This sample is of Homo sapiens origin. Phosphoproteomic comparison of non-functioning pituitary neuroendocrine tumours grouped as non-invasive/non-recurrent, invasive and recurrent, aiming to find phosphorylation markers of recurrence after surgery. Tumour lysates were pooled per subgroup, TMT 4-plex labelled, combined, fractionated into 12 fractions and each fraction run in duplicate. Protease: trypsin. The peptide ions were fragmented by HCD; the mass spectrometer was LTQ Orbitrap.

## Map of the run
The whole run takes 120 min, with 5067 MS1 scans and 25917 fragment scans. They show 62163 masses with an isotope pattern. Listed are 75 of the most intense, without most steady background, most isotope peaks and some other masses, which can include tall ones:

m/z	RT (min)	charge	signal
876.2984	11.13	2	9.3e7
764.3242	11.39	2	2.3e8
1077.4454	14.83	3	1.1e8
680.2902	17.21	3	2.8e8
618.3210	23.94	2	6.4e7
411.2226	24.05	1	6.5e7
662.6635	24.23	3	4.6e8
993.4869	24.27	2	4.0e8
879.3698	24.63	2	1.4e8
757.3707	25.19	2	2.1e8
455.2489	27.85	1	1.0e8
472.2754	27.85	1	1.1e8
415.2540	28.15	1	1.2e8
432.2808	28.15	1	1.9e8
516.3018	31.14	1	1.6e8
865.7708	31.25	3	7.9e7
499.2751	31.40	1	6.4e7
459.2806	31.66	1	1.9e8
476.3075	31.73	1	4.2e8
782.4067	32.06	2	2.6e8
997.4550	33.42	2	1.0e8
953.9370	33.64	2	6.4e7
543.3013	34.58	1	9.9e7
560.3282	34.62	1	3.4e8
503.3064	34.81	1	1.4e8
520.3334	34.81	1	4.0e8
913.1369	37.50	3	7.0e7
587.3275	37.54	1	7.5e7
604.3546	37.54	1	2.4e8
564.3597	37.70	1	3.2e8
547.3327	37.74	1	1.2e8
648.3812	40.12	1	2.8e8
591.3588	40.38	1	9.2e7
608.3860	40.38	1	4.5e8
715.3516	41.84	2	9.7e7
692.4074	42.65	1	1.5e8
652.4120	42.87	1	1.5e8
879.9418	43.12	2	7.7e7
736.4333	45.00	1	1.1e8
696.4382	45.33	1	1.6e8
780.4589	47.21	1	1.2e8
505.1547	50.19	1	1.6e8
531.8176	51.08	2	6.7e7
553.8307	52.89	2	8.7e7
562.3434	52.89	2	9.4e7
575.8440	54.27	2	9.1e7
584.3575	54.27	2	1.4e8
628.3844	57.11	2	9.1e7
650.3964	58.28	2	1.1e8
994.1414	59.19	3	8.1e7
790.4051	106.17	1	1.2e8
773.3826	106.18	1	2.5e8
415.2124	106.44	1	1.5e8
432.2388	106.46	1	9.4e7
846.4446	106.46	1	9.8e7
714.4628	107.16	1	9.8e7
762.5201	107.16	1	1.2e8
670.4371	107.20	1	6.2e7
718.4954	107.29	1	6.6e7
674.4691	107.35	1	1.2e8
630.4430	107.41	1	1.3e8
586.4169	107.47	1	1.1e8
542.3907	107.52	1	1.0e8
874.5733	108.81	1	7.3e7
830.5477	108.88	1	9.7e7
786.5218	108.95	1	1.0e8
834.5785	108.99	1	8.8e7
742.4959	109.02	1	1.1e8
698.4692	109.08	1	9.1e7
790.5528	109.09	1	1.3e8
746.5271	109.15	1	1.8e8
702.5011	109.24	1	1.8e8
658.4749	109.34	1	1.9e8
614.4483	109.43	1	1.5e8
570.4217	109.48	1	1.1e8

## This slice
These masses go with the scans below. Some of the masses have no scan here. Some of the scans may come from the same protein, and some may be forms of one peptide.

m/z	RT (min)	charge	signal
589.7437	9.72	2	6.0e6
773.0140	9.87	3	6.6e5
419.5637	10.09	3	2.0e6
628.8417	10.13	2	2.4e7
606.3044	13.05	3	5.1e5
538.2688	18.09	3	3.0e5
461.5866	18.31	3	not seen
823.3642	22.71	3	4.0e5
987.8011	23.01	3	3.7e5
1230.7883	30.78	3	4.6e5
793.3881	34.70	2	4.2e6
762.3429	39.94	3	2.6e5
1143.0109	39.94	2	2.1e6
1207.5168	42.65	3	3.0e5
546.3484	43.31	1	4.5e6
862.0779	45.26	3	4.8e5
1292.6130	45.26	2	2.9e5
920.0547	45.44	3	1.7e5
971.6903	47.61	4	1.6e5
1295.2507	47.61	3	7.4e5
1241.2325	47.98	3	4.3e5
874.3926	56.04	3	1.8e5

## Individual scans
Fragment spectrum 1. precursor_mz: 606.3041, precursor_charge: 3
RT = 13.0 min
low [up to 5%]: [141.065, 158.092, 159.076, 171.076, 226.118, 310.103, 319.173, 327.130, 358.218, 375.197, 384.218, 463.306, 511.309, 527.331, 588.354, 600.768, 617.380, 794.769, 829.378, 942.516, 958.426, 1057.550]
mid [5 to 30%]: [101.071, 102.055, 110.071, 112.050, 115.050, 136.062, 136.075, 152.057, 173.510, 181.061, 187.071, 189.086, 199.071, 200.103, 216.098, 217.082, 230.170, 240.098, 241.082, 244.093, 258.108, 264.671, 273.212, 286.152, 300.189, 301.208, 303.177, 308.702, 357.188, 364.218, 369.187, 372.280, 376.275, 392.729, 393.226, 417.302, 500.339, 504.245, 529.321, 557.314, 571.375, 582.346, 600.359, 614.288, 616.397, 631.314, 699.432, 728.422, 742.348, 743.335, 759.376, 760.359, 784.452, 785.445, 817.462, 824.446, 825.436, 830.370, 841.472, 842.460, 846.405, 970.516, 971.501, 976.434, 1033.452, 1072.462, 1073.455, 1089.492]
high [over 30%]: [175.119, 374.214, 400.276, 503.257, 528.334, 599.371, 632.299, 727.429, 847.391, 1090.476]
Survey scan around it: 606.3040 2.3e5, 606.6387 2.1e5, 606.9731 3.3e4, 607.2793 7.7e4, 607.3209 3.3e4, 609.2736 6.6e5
First choice: [+229.1629]-AVQAQGGESQQ[+0.9840]EAQR, 70%; [+229.1629]-AVQAQGGESQ[+0.9840]QEAQR, 30%
Too few site-determining ions to place the modification firmly.
Source protein: Nuclear mitotic apparatus protein 1 (NUMA1, Q14980)
Labelled peaks (first sequence):
101.071: immonium Q
102.055: immonium E
115.050: internal-GG
158.092: y_1-NH3
159.076: internal-GE-CO
175.119: y_1
187.071: internal-GE
189.086: internal-ES-CO
199.071: internal-ES-H2O
200.103: internal-QA
216.098: internal-SQ
217.082: internal-ES
230.170: tag ion
244.093: internal-GGE
258.108: internal-QQ[+0.9840]
273.212: a_1
286.152: y_2-NH3
301.208: b_1
303.177: y_2
357.188: y_3-NH3
372.280: a_2
374.214: y_3
400.276: b_2
500.339: a_3
503.257: y_4
511.309: b_3-NH3
528.334: b_3
571.375: a_4
582.346: b_4-NH3
599.371: b_4
600.768: y_11-H2O++
614.288: y_5-H2O
632.299: y_5
699.432: a_5
727.429: b_5
742.348: y_6-H2O
743.335: y_6-NH3
760.359: y_6
784.452: b_6
824.446: b_7-NH3
829.378: y_7-H2O
830.370: y_7-NH3
841.472: b_7
847.391: y_7
942.516: a_8
958.426: y_8-H2O
970.516: b_8
976.434: y_8
1033.452: y_9
1057.550: b_9
1072.462: y_10-H2O
1073.455: y_10-NH3
1090.476: y_10

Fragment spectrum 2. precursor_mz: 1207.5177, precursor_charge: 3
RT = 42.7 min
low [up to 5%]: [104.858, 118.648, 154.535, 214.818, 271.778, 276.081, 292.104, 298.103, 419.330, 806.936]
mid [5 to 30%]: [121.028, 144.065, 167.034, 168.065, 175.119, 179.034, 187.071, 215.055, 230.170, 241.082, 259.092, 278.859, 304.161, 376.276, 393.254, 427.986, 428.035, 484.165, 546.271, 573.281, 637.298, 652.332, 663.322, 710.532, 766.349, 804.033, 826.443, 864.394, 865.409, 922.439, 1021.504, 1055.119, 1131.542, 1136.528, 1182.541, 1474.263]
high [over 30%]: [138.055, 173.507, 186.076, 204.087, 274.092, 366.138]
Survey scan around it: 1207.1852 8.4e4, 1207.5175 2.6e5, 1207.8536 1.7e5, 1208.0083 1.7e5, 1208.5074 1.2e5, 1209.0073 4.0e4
First choice: [+229.1629]-GGSDGYGSGRGFGDGYN[+0.9840]GYGGGPGGGNFGGSPGYGGGR as its M+2 isotope, 55%; something unlisted, 45%
Source protein: Heterogeneous nuclear ribonucleoproteins A2/B1 (HNRNPA2B1, P22626), if the peptide is right
Labelled peaks:
175.119: y_1
230.170: tag ion
546.271: b_4
663.322: y_7
766.349: b_6
864.394: y_10
1182.541: y_13

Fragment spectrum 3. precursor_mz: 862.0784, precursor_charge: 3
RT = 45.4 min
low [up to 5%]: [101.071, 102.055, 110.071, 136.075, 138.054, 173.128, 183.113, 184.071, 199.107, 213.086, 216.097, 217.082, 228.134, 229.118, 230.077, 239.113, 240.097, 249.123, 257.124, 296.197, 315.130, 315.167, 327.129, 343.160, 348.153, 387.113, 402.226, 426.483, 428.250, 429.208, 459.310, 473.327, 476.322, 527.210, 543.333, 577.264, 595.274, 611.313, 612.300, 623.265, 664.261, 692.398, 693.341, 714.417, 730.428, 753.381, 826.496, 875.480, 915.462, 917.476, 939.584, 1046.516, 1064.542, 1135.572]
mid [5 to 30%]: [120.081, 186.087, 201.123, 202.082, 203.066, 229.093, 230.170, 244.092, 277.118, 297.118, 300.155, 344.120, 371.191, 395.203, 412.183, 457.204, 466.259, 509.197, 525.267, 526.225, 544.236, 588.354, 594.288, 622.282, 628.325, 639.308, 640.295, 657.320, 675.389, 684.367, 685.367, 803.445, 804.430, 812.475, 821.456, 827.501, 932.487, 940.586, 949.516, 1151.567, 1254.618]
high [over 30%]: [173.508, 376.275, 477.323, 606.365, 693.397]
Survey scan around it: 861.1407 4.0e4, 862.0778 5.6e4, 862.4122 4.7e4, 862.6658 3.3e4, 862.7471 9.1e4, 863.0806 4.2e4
First choice: LSLNNDIFEANSDSDQQSETK[+229.1629], 99%
Source protein: M-phase phosphoprotein 8 (MPHOSPH8, Q99549)
Labelled peaks:
101.071: immonium Q
102.055: immonium E
120.081: immonium F
173.128: a_2
183.113: b_2-H2O
184.071: internal-NS-H2O
186.087: internal-AN
201.123: b_2
202.082: internal-NS
203.066: internal-SD
216.097: internal-QS
217.082: internal-SE
228.134: internal-LN
229.093: internal-NN
229.118: internal-DI
230.077: internal-ND
230.170: tag ion
244.092: internal-DQ
249.123: internal-FE-CO
257.124: internal-QQ
277.118: internal-FE
296.197: b_3-H2O
297.118: internal-EAN-H2O
315.130: internal-EAN
315.167: internal-SLN
343.160: internal-NDI
344.120: internal-NND
348.153: internal-FEA
376.275: y_1
402.226: y_5-H2O++
428.250: b_4
429.208: internal-SLNN
457.204: internal-LNND
459.310: y_2-H2O
466.259: y_6-H2O++
477.323: y_2
525.267: b_5-NH3
588.354: y_3-H2O
606.365: y_3
639.308: b_6-H2O
640.295: b_6-NH3
657.320: b_6
675.389: y_4-H2O
693.397: y_4
753.381: b_7-NH3
803.445: y_5-H2O
804.430: y_5-NH3
821.456: y_5
917.476: b_8
932.487: y_6-NH3
949.516: y_6
1046.516: b_9
1064.542: y_7
1151.567: y_8

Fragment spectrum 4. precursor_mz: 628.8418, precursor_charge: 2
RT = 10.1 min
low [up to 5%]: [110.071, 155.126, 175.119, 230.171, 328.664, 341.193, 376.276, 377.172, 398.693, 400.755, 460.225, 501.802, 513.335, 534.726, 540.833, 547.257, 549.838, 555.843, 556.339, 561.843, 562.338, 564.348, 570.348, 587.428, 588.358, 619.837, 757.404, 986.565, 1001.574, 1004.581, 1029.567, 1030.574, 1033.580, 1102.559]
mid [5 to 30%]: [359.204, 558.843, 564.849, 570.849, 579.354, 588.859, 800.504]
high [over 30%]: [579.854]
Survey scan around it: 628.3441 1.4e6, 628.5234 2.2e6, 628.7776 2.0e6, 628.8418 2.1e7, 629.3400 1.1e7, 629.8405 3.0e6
First choice: [+229.1629]-K[+229.1629]GSS[+79.9663]PSR, 85%; something unlisted, 15%
Source protein: Serine/arginine repetitive matrix protein 1 (SRRM1, Q8IYB3)
Labelled peaks:
175.119: y_1
230.171: tag ion
341.193: y_3-H2O
359.204: y_3
400.755: b_4-H3PO4++
579.854: p-H3PO4++
587.428: b_1
619.837: p-H2O++
800.504: b_4-H3PO4

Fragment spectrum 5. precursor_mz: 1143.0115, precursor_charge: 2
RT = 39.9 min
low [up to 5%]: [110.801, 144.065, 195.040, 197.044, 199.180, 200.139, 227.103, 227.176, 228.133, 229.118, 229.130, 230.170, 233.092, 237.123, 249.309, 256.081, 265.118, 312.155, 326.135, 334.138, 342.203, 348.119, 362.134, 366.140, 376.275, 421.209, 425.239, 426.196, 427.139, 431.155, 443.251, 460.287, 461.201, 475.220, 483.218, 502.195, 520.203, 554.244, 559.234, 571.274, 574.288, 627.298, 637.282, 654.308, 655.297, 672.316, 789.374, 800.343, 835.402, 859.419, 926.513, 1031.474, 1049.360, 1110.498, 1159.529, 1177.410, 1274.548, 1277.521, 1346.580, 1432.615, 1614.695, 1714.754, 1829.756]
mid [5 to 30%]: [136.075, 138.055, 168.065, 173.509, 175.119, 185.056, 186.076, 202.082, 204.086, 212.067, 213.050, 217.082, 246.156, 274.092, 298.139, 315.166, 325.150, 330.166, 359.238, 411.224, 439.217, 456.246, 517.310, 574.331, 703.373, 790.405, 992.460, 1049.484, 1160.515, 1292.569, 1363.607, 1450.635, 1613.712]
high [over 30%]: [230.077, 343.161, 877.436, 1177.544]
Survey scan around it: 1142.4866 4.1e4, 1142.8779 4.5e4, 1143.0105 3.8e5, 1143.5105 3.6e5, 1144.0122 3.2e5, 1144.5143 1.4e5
First choice: DNLLDTYSADQGDSSEGGTLAR, 99%
Source protein: Sulfhydryl oxidase 2 (QSOX2, Q6ZRP7)
Labelled peaks:
136.075: immonium Y
175.119: y_1
199.180: internal-LL-CO
200.139: internal-NL-CO
202.082: a_2
212.067: b_2-H2O
213.050: b_2-NH3
217.082: internal-DT
227.176: internal-LL
228.133: internal-NL
229.118: internal-LD
229.130: y_2-NH3
230.077: b_2
237.123: internal-TY-CO
246.156: y_2
265.118: internal-TY
312.155: internal-LDT-H2O
315.166: a_3
325.150: b_3-H2O
326.135: b_3-NH3
330.166: internal-LDT
342.203: internal-LLD
343.161: b_3
359.238: y_3
439.217: b_4-NH3
443.251: internal-LLDT
456.246: b_4
460.287: y_4
517.310: y_5
554.244: b_5-NH3
571.274: b_5
574.331: y_6
654.308: b_6-H2O
655.297: b_6-NH3
672.316: b_6
703.373: y_7
790.405: y_8
859.419: y_9-H2O
877.436: y_9
992.460: y_10
1031.474: y_11-H2O
1049.484: y_11
1159.529: y_12-H2O
1160.515: y_12-NH3
1177.544: y_12
1274.548: y_13-H2O
1292.569: y_13
1346.580: y_14-NH3
1363.607: y_14
1450.635: y_15
1613.712: y_16
1714.754: y_17

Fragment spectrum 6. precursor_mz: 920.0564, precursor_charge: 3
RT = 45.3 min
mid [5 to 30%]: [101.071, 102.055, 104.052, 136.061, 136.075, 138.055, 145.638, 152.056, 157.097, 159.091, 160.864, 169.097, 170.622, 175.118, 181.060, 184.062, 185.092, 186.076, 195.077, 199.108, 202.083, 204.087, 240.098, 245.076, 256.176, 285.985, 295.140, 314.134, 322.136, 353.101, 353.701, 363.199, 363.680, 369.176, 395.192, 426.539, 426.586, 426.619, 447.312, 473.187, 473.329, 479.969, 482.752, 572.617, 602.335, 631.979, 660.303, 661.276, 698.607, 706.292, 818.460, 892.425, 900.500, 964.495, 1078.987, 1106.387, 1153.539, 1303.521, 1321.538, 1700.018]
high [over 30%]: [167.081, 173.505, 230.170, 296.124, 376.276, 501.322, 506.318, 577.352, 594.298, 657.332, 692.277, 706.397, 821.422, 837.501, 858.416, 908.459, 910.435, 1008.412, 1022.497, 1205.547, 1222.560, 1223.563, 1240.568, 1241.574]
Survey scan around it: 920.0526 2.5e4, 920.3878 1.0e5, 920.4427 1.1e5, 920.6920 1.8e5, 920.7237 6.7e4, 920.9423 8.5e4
First choice: [+229.1629]-YLAEDSNMSVPSEPSS[+79.9663]PQS[+79.9663]STR, 80%; [+229.1629]-YLAEDSNMSVPSEPS[+79.9663]SPQS[+79.9663]STR, 10%; [+229.1629]-YLAEDSNMSVPSEPSS[+79.9663]PQSS[+79.9663]TR, 5%
Too few site-determining ions to place the modification firmly.
Source protein: Serine/threonine-protein kinase PRP4 homolog (PRP4K, Q13523)
Labelled peaks (first sequence):
101.071: immonium Q
102.055: immonium E
104.052: immonium M
136.075: immonium Y
157.097: internal-PS-CO
167.081: internal-PS-H2O
175.118: y_1
185.092: internal-PS
202.083: internal-SN
230.170: tag ion
245.076: internal-ED
296.124: internal-PSE-H2O
314.134: internal-PSE
363.199: y_3
506.318: b_2
577.352: b_3
657.332: y_6-H3PO4
661.276: y_12-H3PO4++
706.397: b_4
821.422: b_5
908.459: b_6
1008.412: y_9-H3PO4
1022.497: b_7
1106.387: y_9
1153.539: b_8
1222.560: b_9-H2O
1223.563: b_9-H2O isotope
1240.568: b_9
1241.574: b_9 isotope
1321.538: y_12-H3PO4

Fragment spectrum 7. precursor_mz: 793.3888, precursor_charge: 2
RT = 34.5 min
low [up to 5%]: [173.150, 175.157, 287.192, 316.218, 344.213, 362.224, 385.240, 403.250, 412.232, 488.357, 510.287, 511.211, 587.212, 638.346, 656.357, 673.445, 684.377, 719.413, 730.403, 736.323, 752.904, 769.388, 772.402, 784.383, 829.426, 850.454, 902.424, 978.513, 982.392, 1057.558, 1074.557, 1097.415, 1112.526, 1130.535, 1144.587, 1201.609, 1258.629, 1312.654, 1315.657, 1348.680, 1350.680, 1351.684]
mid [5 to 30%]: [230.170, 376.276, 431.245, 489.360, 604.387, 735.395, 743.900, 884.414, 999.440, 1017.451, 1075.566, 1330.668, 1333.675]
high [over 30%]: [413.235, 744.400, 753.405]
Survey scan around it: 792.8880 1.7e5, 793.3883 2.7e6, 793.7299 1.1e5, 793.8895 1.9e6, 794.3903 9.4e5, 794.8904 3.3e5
First choice: [+229.1629]-GGS[+79.9663]PQMDDIK[+229.1629], 99%
Source protein: Translation initiation factor eIF2B subunit epsilon (EIF2B5, Q13144)
Labelled peaks:
230.170: tag ion
287.192: b_1
316.218: a_2
344.213: b_2
376.276: y_1
413.235: b_3-H3PO4
489.360: y_2
510.287: b_4-H3PO4
511.211: b_3
587.212: internal-PQMDD
604.387: y_3
638.346: b_5-H3PO4
719.413: y_4
736.323: b_5
744.400: p-H3PO4++
769.388: b_6-H3PO4
784.383: p-H2O++
850.454: y_5
884.414: b_7-H3PO4
978.513: y_6
982.392: b_7
999.440: b_8-H3PO4
1057.558: y_7-H2O
1075.566: y_7
1097.415: b_8
1112.526: b_9-H3PO4
1144.587: y_8-H3PO4
1201.609: y_9-H3PO4

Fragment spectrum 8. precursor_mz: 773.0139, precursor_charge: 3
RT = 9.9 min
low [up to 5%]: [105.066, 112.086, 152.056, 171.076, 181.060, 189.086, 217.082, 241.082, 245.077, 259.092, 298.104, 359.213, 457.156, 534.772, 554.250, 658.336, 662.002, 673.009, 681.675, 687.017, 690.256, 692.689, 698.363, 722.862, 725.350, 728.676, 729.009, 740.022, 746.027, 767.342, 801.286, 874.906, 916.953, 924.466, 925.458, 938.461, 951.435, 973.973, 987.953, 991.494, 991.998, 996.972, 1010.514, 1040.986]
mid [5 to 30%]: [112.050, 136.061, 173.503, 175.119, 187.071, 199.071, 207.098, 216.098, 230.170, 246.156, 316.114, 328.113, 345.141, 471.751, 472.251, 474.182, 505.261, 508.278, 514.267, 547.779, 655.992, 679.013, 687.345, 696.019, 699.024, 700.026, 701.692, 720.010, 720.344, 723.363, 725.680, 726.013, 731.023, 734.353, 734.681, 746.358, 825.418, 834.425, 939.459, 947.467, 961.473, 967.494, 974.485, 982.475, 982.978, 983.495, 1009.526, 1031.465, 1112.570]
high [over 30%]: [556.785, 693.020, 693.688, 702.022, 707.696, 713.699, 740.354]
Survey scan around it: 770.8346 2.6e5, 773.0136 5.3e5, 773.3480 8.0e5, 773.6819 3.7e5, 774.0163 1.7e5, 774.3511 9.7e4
First choice: [+229.1629]-EGQGGAGRTS[+79.9663]PGGRTS[+79.9663]PEAR, 80%; [+229.1629]-EGQGGAGRTS[+79.9663]PGGRT[+79.9663]SPEAR, 10%
Too few site-determining ions to place the modification firmly.
Source protein: Protein bicaudal D homolog 2 (BICD2, Q8TD16)
Labelled peaks (first sequence):
112.086: immonium R-NH3
175.119: y_1
230.170: tag ion
246.156: y_2
359.213: b_1
471.751: b_8++
472.251: y_4
505.261: y_10-H3PO4++
554.250: y_10++
556.785: b_10-H3PO4++
658.336: b_5
740.354: p-H3PO4+++
767.342: p-NH3+++
1009.526: y_10-H3PO4
1112.570: b_10-H3PO4

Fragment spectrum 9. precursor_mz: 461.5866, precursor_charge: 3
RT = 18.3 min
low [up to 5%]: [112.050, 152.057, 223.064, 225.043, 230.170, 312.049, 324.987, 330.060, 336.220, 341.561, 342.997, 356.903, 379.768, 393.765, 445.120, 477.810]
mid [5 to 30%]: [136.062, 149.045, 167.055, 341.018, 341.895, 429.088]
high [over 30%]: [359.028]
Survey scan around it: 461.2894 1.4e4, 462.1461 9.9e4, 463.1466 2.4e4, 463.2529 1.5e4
First choice: [+229.1629]-K[+229.1629]AQVS[+79.9663]PQS, 90%
Source protein: Serine/arginine repetitive matrix protein 1 (SRRM1, Q8IYB3)
Labelled peaks:
230.170: tag ion
393.765: b_3++
477.810: b_5-H3PO4++

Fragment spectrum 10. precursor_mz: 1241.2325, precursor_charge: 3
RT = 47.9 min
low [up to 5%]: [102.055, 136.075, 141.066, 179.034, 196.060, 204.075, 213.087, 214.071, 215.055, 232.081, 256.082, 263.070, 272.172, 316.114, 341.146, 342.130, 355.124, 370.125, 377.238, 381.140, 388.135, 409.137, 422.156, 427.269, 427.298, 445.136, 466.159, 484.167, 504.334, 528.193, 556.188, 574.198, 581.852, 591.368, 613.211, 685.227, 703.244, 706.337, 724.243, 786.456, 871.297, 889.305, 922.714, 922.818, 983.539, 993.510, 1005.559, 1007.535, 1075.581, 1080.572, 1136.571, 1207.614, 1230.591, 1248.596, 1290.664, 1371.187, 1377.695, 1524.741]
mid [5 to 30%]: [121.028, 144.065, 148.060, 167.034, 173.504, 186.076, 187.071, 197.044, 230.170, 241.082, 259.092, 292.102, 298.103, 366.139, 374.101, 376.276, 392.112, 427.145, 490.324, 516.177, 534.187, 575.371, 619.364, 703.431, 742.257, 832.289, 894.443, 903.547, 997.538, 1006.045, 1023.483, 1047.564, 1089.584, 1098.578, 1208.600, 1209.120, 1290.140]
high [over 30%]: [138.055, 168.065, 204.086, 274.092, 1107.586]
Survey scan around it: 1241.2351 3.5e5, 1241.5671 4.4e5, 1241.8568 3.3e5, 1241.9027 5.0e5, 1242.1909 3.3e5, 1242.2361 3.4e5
First choice: [+229.1629]-FLEPYN[+1710.5977]DSIQAQK[+229.1629], 90%
Source protein: Sodium/potassium-transporting ATPase subunit beta-2 (ATP1B2, P14415)
Labelled peaks:
102.055: immonium E
136.075: immonium Y
138.055: oxonium HexNAc fragment
144.065: oxonium HexNAc fragment
168.065: oxonium HexNAc-2H2O
186.076: oxonium HexNAc-H2O
204.086: oxonium HexNAc
230.170: tag ion
274.092: oxonium NeuAc-H2O
292.102: oxonium NeuAc
366.139: oxonium HexHexNAc
376.276: y_1
377.238: b_1
490.324: b_2
504.334: y_2
528.193: oxonium Hex2HexNAc
575.371: y_3
591.368: a_3
619.364: b_3
703.431: y_4
903.547: y_6
1006.045: Y0++
1107.586: Y1++
1209.120: Y2++
1290.140: Y3++
1290.664: b_9-H2O
1371.187: Y4++

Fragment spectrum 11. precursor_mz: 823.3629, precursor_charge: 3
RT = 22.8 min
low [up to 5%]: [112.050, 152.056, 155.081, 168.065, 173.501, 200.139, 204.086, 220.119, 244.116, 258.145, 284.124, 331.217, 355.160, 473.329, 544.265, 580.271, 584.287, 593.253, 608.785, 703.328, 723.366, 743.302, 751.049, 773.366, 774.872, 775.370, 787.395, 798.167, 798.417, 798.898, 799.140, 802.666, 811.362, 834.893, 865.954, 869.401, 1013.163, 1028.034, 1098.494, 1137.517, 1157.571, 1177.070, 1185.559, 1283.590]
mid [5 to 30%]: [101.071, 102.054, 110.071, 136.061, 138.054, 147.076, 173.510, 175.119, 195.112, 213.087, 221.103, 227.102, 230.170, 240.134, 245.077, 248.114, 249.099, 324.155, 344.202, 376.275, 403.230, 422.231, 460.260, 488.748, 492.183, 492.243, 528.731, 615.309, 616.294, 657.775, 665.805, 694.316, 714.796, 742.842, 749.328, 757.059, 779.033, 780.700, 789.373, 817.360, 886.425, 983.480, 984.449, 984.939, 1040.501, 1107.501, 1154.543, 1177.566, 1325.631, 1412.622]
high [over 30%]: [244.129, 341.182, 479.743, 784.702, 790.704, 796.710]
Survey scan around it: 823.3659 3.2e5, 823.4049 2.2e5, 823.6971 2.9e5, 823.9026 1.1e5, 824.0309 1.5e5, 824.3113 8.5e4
First choice: [+229.1629]-TEARSS[+79.9663]DEENGPPSSPDLDR, 55%; [+229.1629]-TEARS[+79.9663]SDEENGPPSSPDLDR, 40%
Too few site-determining ions to place the modification firmly.
Source protein: Proline-rich AKT1 substrate 1 (AKT1S1, Q96B36)
Labelled peaks (first sequence):
102.054: immonium E
175.119: y_1
230.170: tag ion
331.217: b_1
344.202: b_4++
403.230: y_3
422.231: b_6-H3PO4++
460.260: b_2
479.743: b_7-H3PO4++
492.243: y_9++
528.731: b_7++
544.265: b_8-H3PO4++
593.253: b_8++
608.785: b_9-H3PO4++
615.309: y_5
657.775: b_9++
665.805: b_10-H3PO4++
694.316: b_11-H3PO4++
714.796: b_10++
742.842: b_12-H3PO4++
743.302: b_11++
789.373: y_7
790.704: p-H3PO4+++
817.360: p-H2O+++
834.893: b_14-H3PO4++
869.401: y_8-NH3
886.425: y_8
983.480: y_9
984.449: b_17-H3PO4++
1040.501: y_10
1098.494: b_19-H3PO4++
1137.517: y_11-NH3
1154.543: y_11
1283.590: y_12
1412.622: y_13

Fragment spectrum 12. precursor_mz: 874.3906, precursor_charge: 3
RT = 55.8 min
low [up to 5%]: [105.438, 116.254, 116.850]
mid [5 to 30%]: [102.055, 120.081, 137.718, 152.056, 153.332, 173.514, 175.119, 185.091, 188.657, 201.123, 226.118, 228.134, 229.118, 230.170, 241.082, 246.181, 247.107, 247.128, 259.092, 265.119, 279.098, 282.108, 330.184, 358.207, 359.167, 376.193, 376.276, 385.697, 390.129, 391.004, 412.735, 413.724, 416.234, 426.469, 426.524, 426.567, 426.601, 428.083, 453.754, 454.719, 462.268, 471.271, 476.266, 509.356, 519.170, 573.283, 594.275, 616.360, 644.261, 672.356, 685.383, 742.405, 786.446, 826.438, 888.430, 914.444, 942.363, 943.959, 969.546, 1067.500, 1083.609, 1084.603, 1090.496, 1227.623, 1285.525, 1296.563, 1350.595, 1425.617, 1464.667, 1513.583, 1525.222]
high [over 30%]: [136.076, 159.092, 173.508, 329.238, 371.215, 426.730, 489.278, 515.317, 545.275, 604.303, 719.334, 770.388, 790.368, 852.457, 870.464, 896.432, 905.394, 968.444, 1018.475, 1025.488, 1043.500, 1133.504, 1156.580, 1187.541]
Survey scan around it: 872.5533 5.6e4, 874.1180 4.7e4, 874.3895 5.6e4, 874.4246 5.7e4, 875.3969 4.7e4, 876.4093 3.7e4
First choice: [+229.1629]-VWTS[+79.9663]GQVEEYDLDADDINSR, 95%; [+229.1629]-VWT[+79.9663]SGQVEEYDLDADDINSR, 5%
Too few site-determining ions to place the modification firmly.
Source protein: Aquaporin-1 (AQP1, P29972)
Labelled peaks (first sequence):
102.055: immonium E
136.076: immonium Y
159.092: immonium W
175.119: y_1
230.170: tag ion
329.238: b_1
359.167: y_3-NH3
376.193: y_3
471.271: y_4-H2O
489.278: y_4
515.317: b_2
604.303: y_5
616.360: b_3
685.383: b_4-H3PO4
719.334: y_6
742.405: b_5-H3PO4
790.368: y_7
870.464: b_6-H3PO4
905.394: y_8
968.444: b_6
1018.475: y_9
1067.500: b_7
1133.504: y_10
1227.623: b_9-H3PO4
1296.563: y_11
1425.617: y_12

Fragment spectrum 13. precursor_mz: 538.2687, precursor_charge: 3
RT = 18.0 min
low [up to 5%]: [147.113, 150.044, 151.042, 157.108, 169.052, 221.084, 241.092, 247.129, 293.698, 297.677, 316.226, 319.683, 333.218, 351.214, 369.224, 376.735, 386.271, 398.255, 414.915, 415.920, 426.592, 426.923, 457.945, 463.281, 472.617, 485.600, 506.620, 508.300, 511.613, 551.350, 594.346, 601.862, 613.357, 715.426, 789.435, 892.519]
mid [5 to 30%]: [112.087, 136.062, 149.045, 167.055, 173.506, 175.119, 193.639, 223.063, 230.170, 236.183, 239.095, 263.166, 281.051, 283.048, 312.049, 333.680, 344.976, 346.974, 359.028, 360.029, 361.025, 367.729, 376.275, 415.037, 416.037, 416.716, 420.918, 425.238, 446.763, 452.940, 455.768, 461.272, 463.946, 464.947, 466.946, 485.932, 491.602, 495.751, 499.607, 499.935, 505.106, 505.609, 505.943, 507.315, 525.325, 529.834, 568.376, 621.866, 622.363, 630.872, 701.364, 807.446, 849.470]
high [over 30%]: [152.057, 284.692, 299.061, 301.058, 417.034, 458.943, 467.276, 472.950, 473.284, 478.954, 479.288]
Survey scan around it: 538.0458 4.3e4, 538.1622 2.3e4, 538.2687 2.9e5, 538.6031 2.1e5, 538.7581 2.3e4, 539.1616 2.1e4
First choice: [+229.1629]-RLS[+79.9663]PSAS[+79.9663]PPRR, 98%
Source protein: Serine/arginine repetitive matrix protein 1 (SRRM1, Q8IYB3)
Labelled peaks:
112.087: immonium R-NH3
157.108: y_1-H2O
175.119: y_1
193.639: b_1++
230.170: tag ion
263.166: y_4++
284.692: b_3-H3PO4++
297.677: y_5-H3PO4++
333.218: b_4-H3PO4++
333.680: b_3++
376.735: b_5-H3PO4++
386.271: b_1
416.716: b_5-H2O++
425.238: y_8-H3PO4++
495.751: b_7-H3PO4++
505.609: p-H3PO4+++
505.943: p-H3PO4+++ isotope
507.315: y_4-H2O
508.300: y_4-NH3
525.325: y_4
568.376: b_3-H3PO4
594.346: y_5-H3PO4
849.470: y_8-H3PO4

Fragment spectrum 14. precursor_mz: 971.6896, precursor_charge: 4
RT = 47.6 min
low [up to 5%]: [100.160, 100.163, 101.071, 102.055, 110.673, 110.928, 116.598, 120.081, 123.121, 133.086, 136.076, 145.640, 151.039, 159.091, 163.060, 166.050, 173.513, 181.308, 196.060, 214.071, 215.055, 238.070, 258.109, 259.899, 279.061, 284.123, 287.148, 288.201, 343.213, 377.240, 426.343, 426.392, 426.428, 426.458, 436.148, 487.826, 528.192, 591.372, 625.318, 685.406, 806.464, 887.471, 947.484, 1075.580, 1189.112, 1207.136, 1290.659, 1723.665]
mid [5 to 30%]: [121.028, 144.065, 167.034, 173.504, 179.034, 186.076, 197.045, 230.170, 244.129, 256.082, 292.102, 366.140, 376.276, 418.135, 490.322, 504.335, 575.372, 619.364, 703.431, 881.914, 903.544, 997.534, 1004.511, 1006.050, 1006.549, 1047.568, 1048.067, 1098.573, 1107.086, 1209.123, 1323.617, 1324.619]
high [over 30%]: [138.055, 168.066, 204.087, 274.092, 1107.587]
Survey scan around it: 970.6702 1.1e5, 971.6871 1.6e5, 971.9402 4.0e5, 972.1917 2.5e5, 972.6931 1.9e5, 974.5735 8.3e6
First choice: [+229.1629]-FLEPYN[+1872.6505]DSIQAQK[+229.1629], 90%
Source protein: Sodium/potassium-transporting ATPase subunit beta-2 (ATP1B2, P14415)
Labelled peaks:
101.071: immonium Q
102.055: immonium E
120.081: immonium F
136.076: immonium Y
138.055: oxonium HexNAc fragment
144.065: oxonium HexNAc fragment
168.066: oxonium HexNAc-2H2O
186.076: oxonium HexNAc-H2O
204.087: oxonium HexNAc
230.170: tag ion
274.092: oxonium NeuAc-H2O
292.102: oxonium NeuAc
366.140: oxonium HexHexNAc
376.276: y_1
377.240: b_1
490.322: b_2
504.335: y_2
528.192: oxonium Hex2HexNAc
575.372: y_3
591.372: a_3
619.364: b_3
703.431: y_4
903.544: y_6
1006.050: Y0++
1006.549: Y0++ isotope
1107.587: Y1++
1209.123: Y2++
1290.659: b_9-H2O

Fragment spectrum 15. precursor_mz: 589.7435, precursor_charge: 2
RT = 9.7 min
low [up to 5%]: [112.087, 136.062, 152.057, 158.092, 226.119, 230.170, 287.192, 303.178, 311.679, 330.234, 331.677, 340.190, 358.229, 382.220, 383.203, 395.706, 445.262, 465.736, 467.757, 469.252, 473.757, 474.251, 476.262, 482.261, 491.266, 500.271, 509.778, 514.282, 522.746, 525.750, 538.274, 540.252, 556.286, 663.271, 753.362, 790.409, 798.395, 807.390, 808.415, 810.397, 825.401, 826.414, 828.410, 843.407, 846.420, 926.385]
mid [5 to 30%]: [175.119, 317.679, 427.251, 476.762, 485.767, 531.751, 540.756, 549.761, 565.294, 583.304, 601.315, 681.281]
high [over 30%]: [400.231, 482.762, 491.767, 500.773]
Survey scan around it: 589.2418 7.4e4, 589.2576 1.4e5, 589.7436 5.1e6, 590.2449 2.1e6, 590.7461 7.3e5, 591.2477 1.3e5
First choice: [+229.1629]-GAS[+79.9663]SS[+79.9663]PQR, 90%; [+229.1629]-GASS[+79.9663]S[+79.9663]PQR, 10%
Too few site-determining ions to place the modification firmly.
Source protein: Serine/arginine repetitive matrix protein 1 (SRRM1, Q8IYB3)
Labelled peaks (first sequence):
112.087: immonium R-NH3
158.092: y_1-NH3
175.119: y_1
230.170: tag ion
287.192: b_1
303.178: y_2
330.234: a_2
358.229: b_2
382.220: y_3-H2O
383.203: y_3-NH3
400.231: y_3
427.251: b_3-H3PO4
469.252: y_4-H3PO4
514.282: b_4-H3PO4
540.756: p-H3PO4++
556.286: y_5-H3PO4
681.281: b_5-H3PO4

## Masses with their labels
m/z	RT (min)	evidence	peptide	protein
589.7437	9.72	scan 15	[+229.1629]-GAS[+79.9663]SS[+79.9663]PQR (site uncertain)	SRRM1
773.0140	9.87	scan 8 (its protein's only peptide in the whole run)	[+229.1629]-EGQGGAGRTS[+79.9663]PGGRTS[+79.9663]PEAR (site uncertain)	BICD2 (rests on one peptide)
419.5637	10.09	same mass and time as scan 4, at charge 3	[+229.1629]-K[+229.1629]GSS[+79.9663]PSR	SRRM1
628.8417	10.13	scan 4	[+229.1629]-K[+229.1629]GSS[+79.9663]PSR	SRRM1
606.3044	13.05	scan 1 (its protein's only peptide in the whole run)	[+229.1629]-AVQAQGGESQQ[+0.9840]EAQR (site uncertain)	NUMA1 (rests on one peptide)
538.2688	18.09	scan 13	[+229.1629]-RLS[+79.9663]PSAS[+79.9663]PPRR	SRRM1
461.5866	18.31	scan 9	[+229.1629]-K[+229.1629]AQVS[+79.9663]PQS	SRRM1
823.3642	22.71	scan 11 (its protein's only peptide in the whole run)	[+229.1629]-TEARSS[+79.9663]DEENGPPSSPDLDR (site uncertain)	AKT1S1 (rests on one peptide)
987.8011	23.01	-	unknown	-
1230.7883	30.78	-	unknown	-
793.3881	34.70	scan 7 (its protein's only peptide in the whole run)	[+229.1629]-GGS[+79.9663]PQMDDIK[+229.1629]	EIF2B5 (rests on one peptide)
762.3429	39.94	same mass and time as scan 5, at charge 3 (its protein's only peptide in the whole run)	DNLLDTYSADQGDSSEGGTLAR	QSOX2 (rests on one peptide)
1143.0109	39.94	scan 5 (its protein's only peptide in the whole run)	DNLLDTYSADQGDSSEGGTLAR	QSOX2 (rests on one peptide)
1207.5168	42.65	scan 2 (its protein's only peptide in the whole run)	[+229.1629]-GGSDGYGSGRGFGDGYN[+0.9840]GYGGGPGGGNFGGSPGYGGGR as its M+2 isotope (uncertain)	HNRNPA2B1, if the peptide is right (rests on one peptide)
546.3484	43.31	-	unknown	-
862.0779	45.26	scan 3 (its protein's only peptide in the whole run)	LSLNNDIFEANSDSDQQSETK[+229.1629]	MPHOSPH8 (rests on one peptide)
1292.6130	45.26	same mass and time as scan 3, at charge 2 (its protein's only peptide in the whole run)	LSLNNDIFEANSDSDQQSETK[+229.1629]	MPHOSPH8 (rests on one peptide)
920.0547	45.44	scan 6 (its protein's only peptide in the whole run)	[+229.1629]-YLAEDSNMSVPSEPSS[+79.9663]PQS[+79.9663]STR (site uncertain)	PRP4K (rests on one peptide)
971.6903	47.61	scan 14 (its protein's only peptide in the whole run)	[+229.1629]-FLEPYN[+1872.6505]DSIQAQK[+229.1629]	ATP1B2 (rests on one peptide)
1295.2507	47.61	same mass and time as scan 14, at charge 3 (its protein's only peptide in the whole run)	[+229.1629]-FLEPYN[+1872.6505]DSIQAQK[+229.1629]	ATP1B2 (rests on one peptide)
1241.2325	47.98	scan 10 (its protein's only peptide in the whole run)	[+229.1629]-FLEPYN[+1710.5977]DSIQAQK[+229.1629]	ATP1B2 (rests on one peptide)
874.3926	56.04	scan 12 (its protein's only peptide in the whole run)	[+229.1629]-VWTS[+79.9663]GQVEEYDLDADDINSR (site uncertain)	AQP1 (rests on one peptide)

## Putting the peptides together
- Scans 4, 9, 13 and 15: 4 peptides of Serine/arginine repetitive matrix protein 1 (SRRM1, Q8IYB3). These scans cover residues 387-397, 662-668, 703-710 and 897-904 of its 904 residues.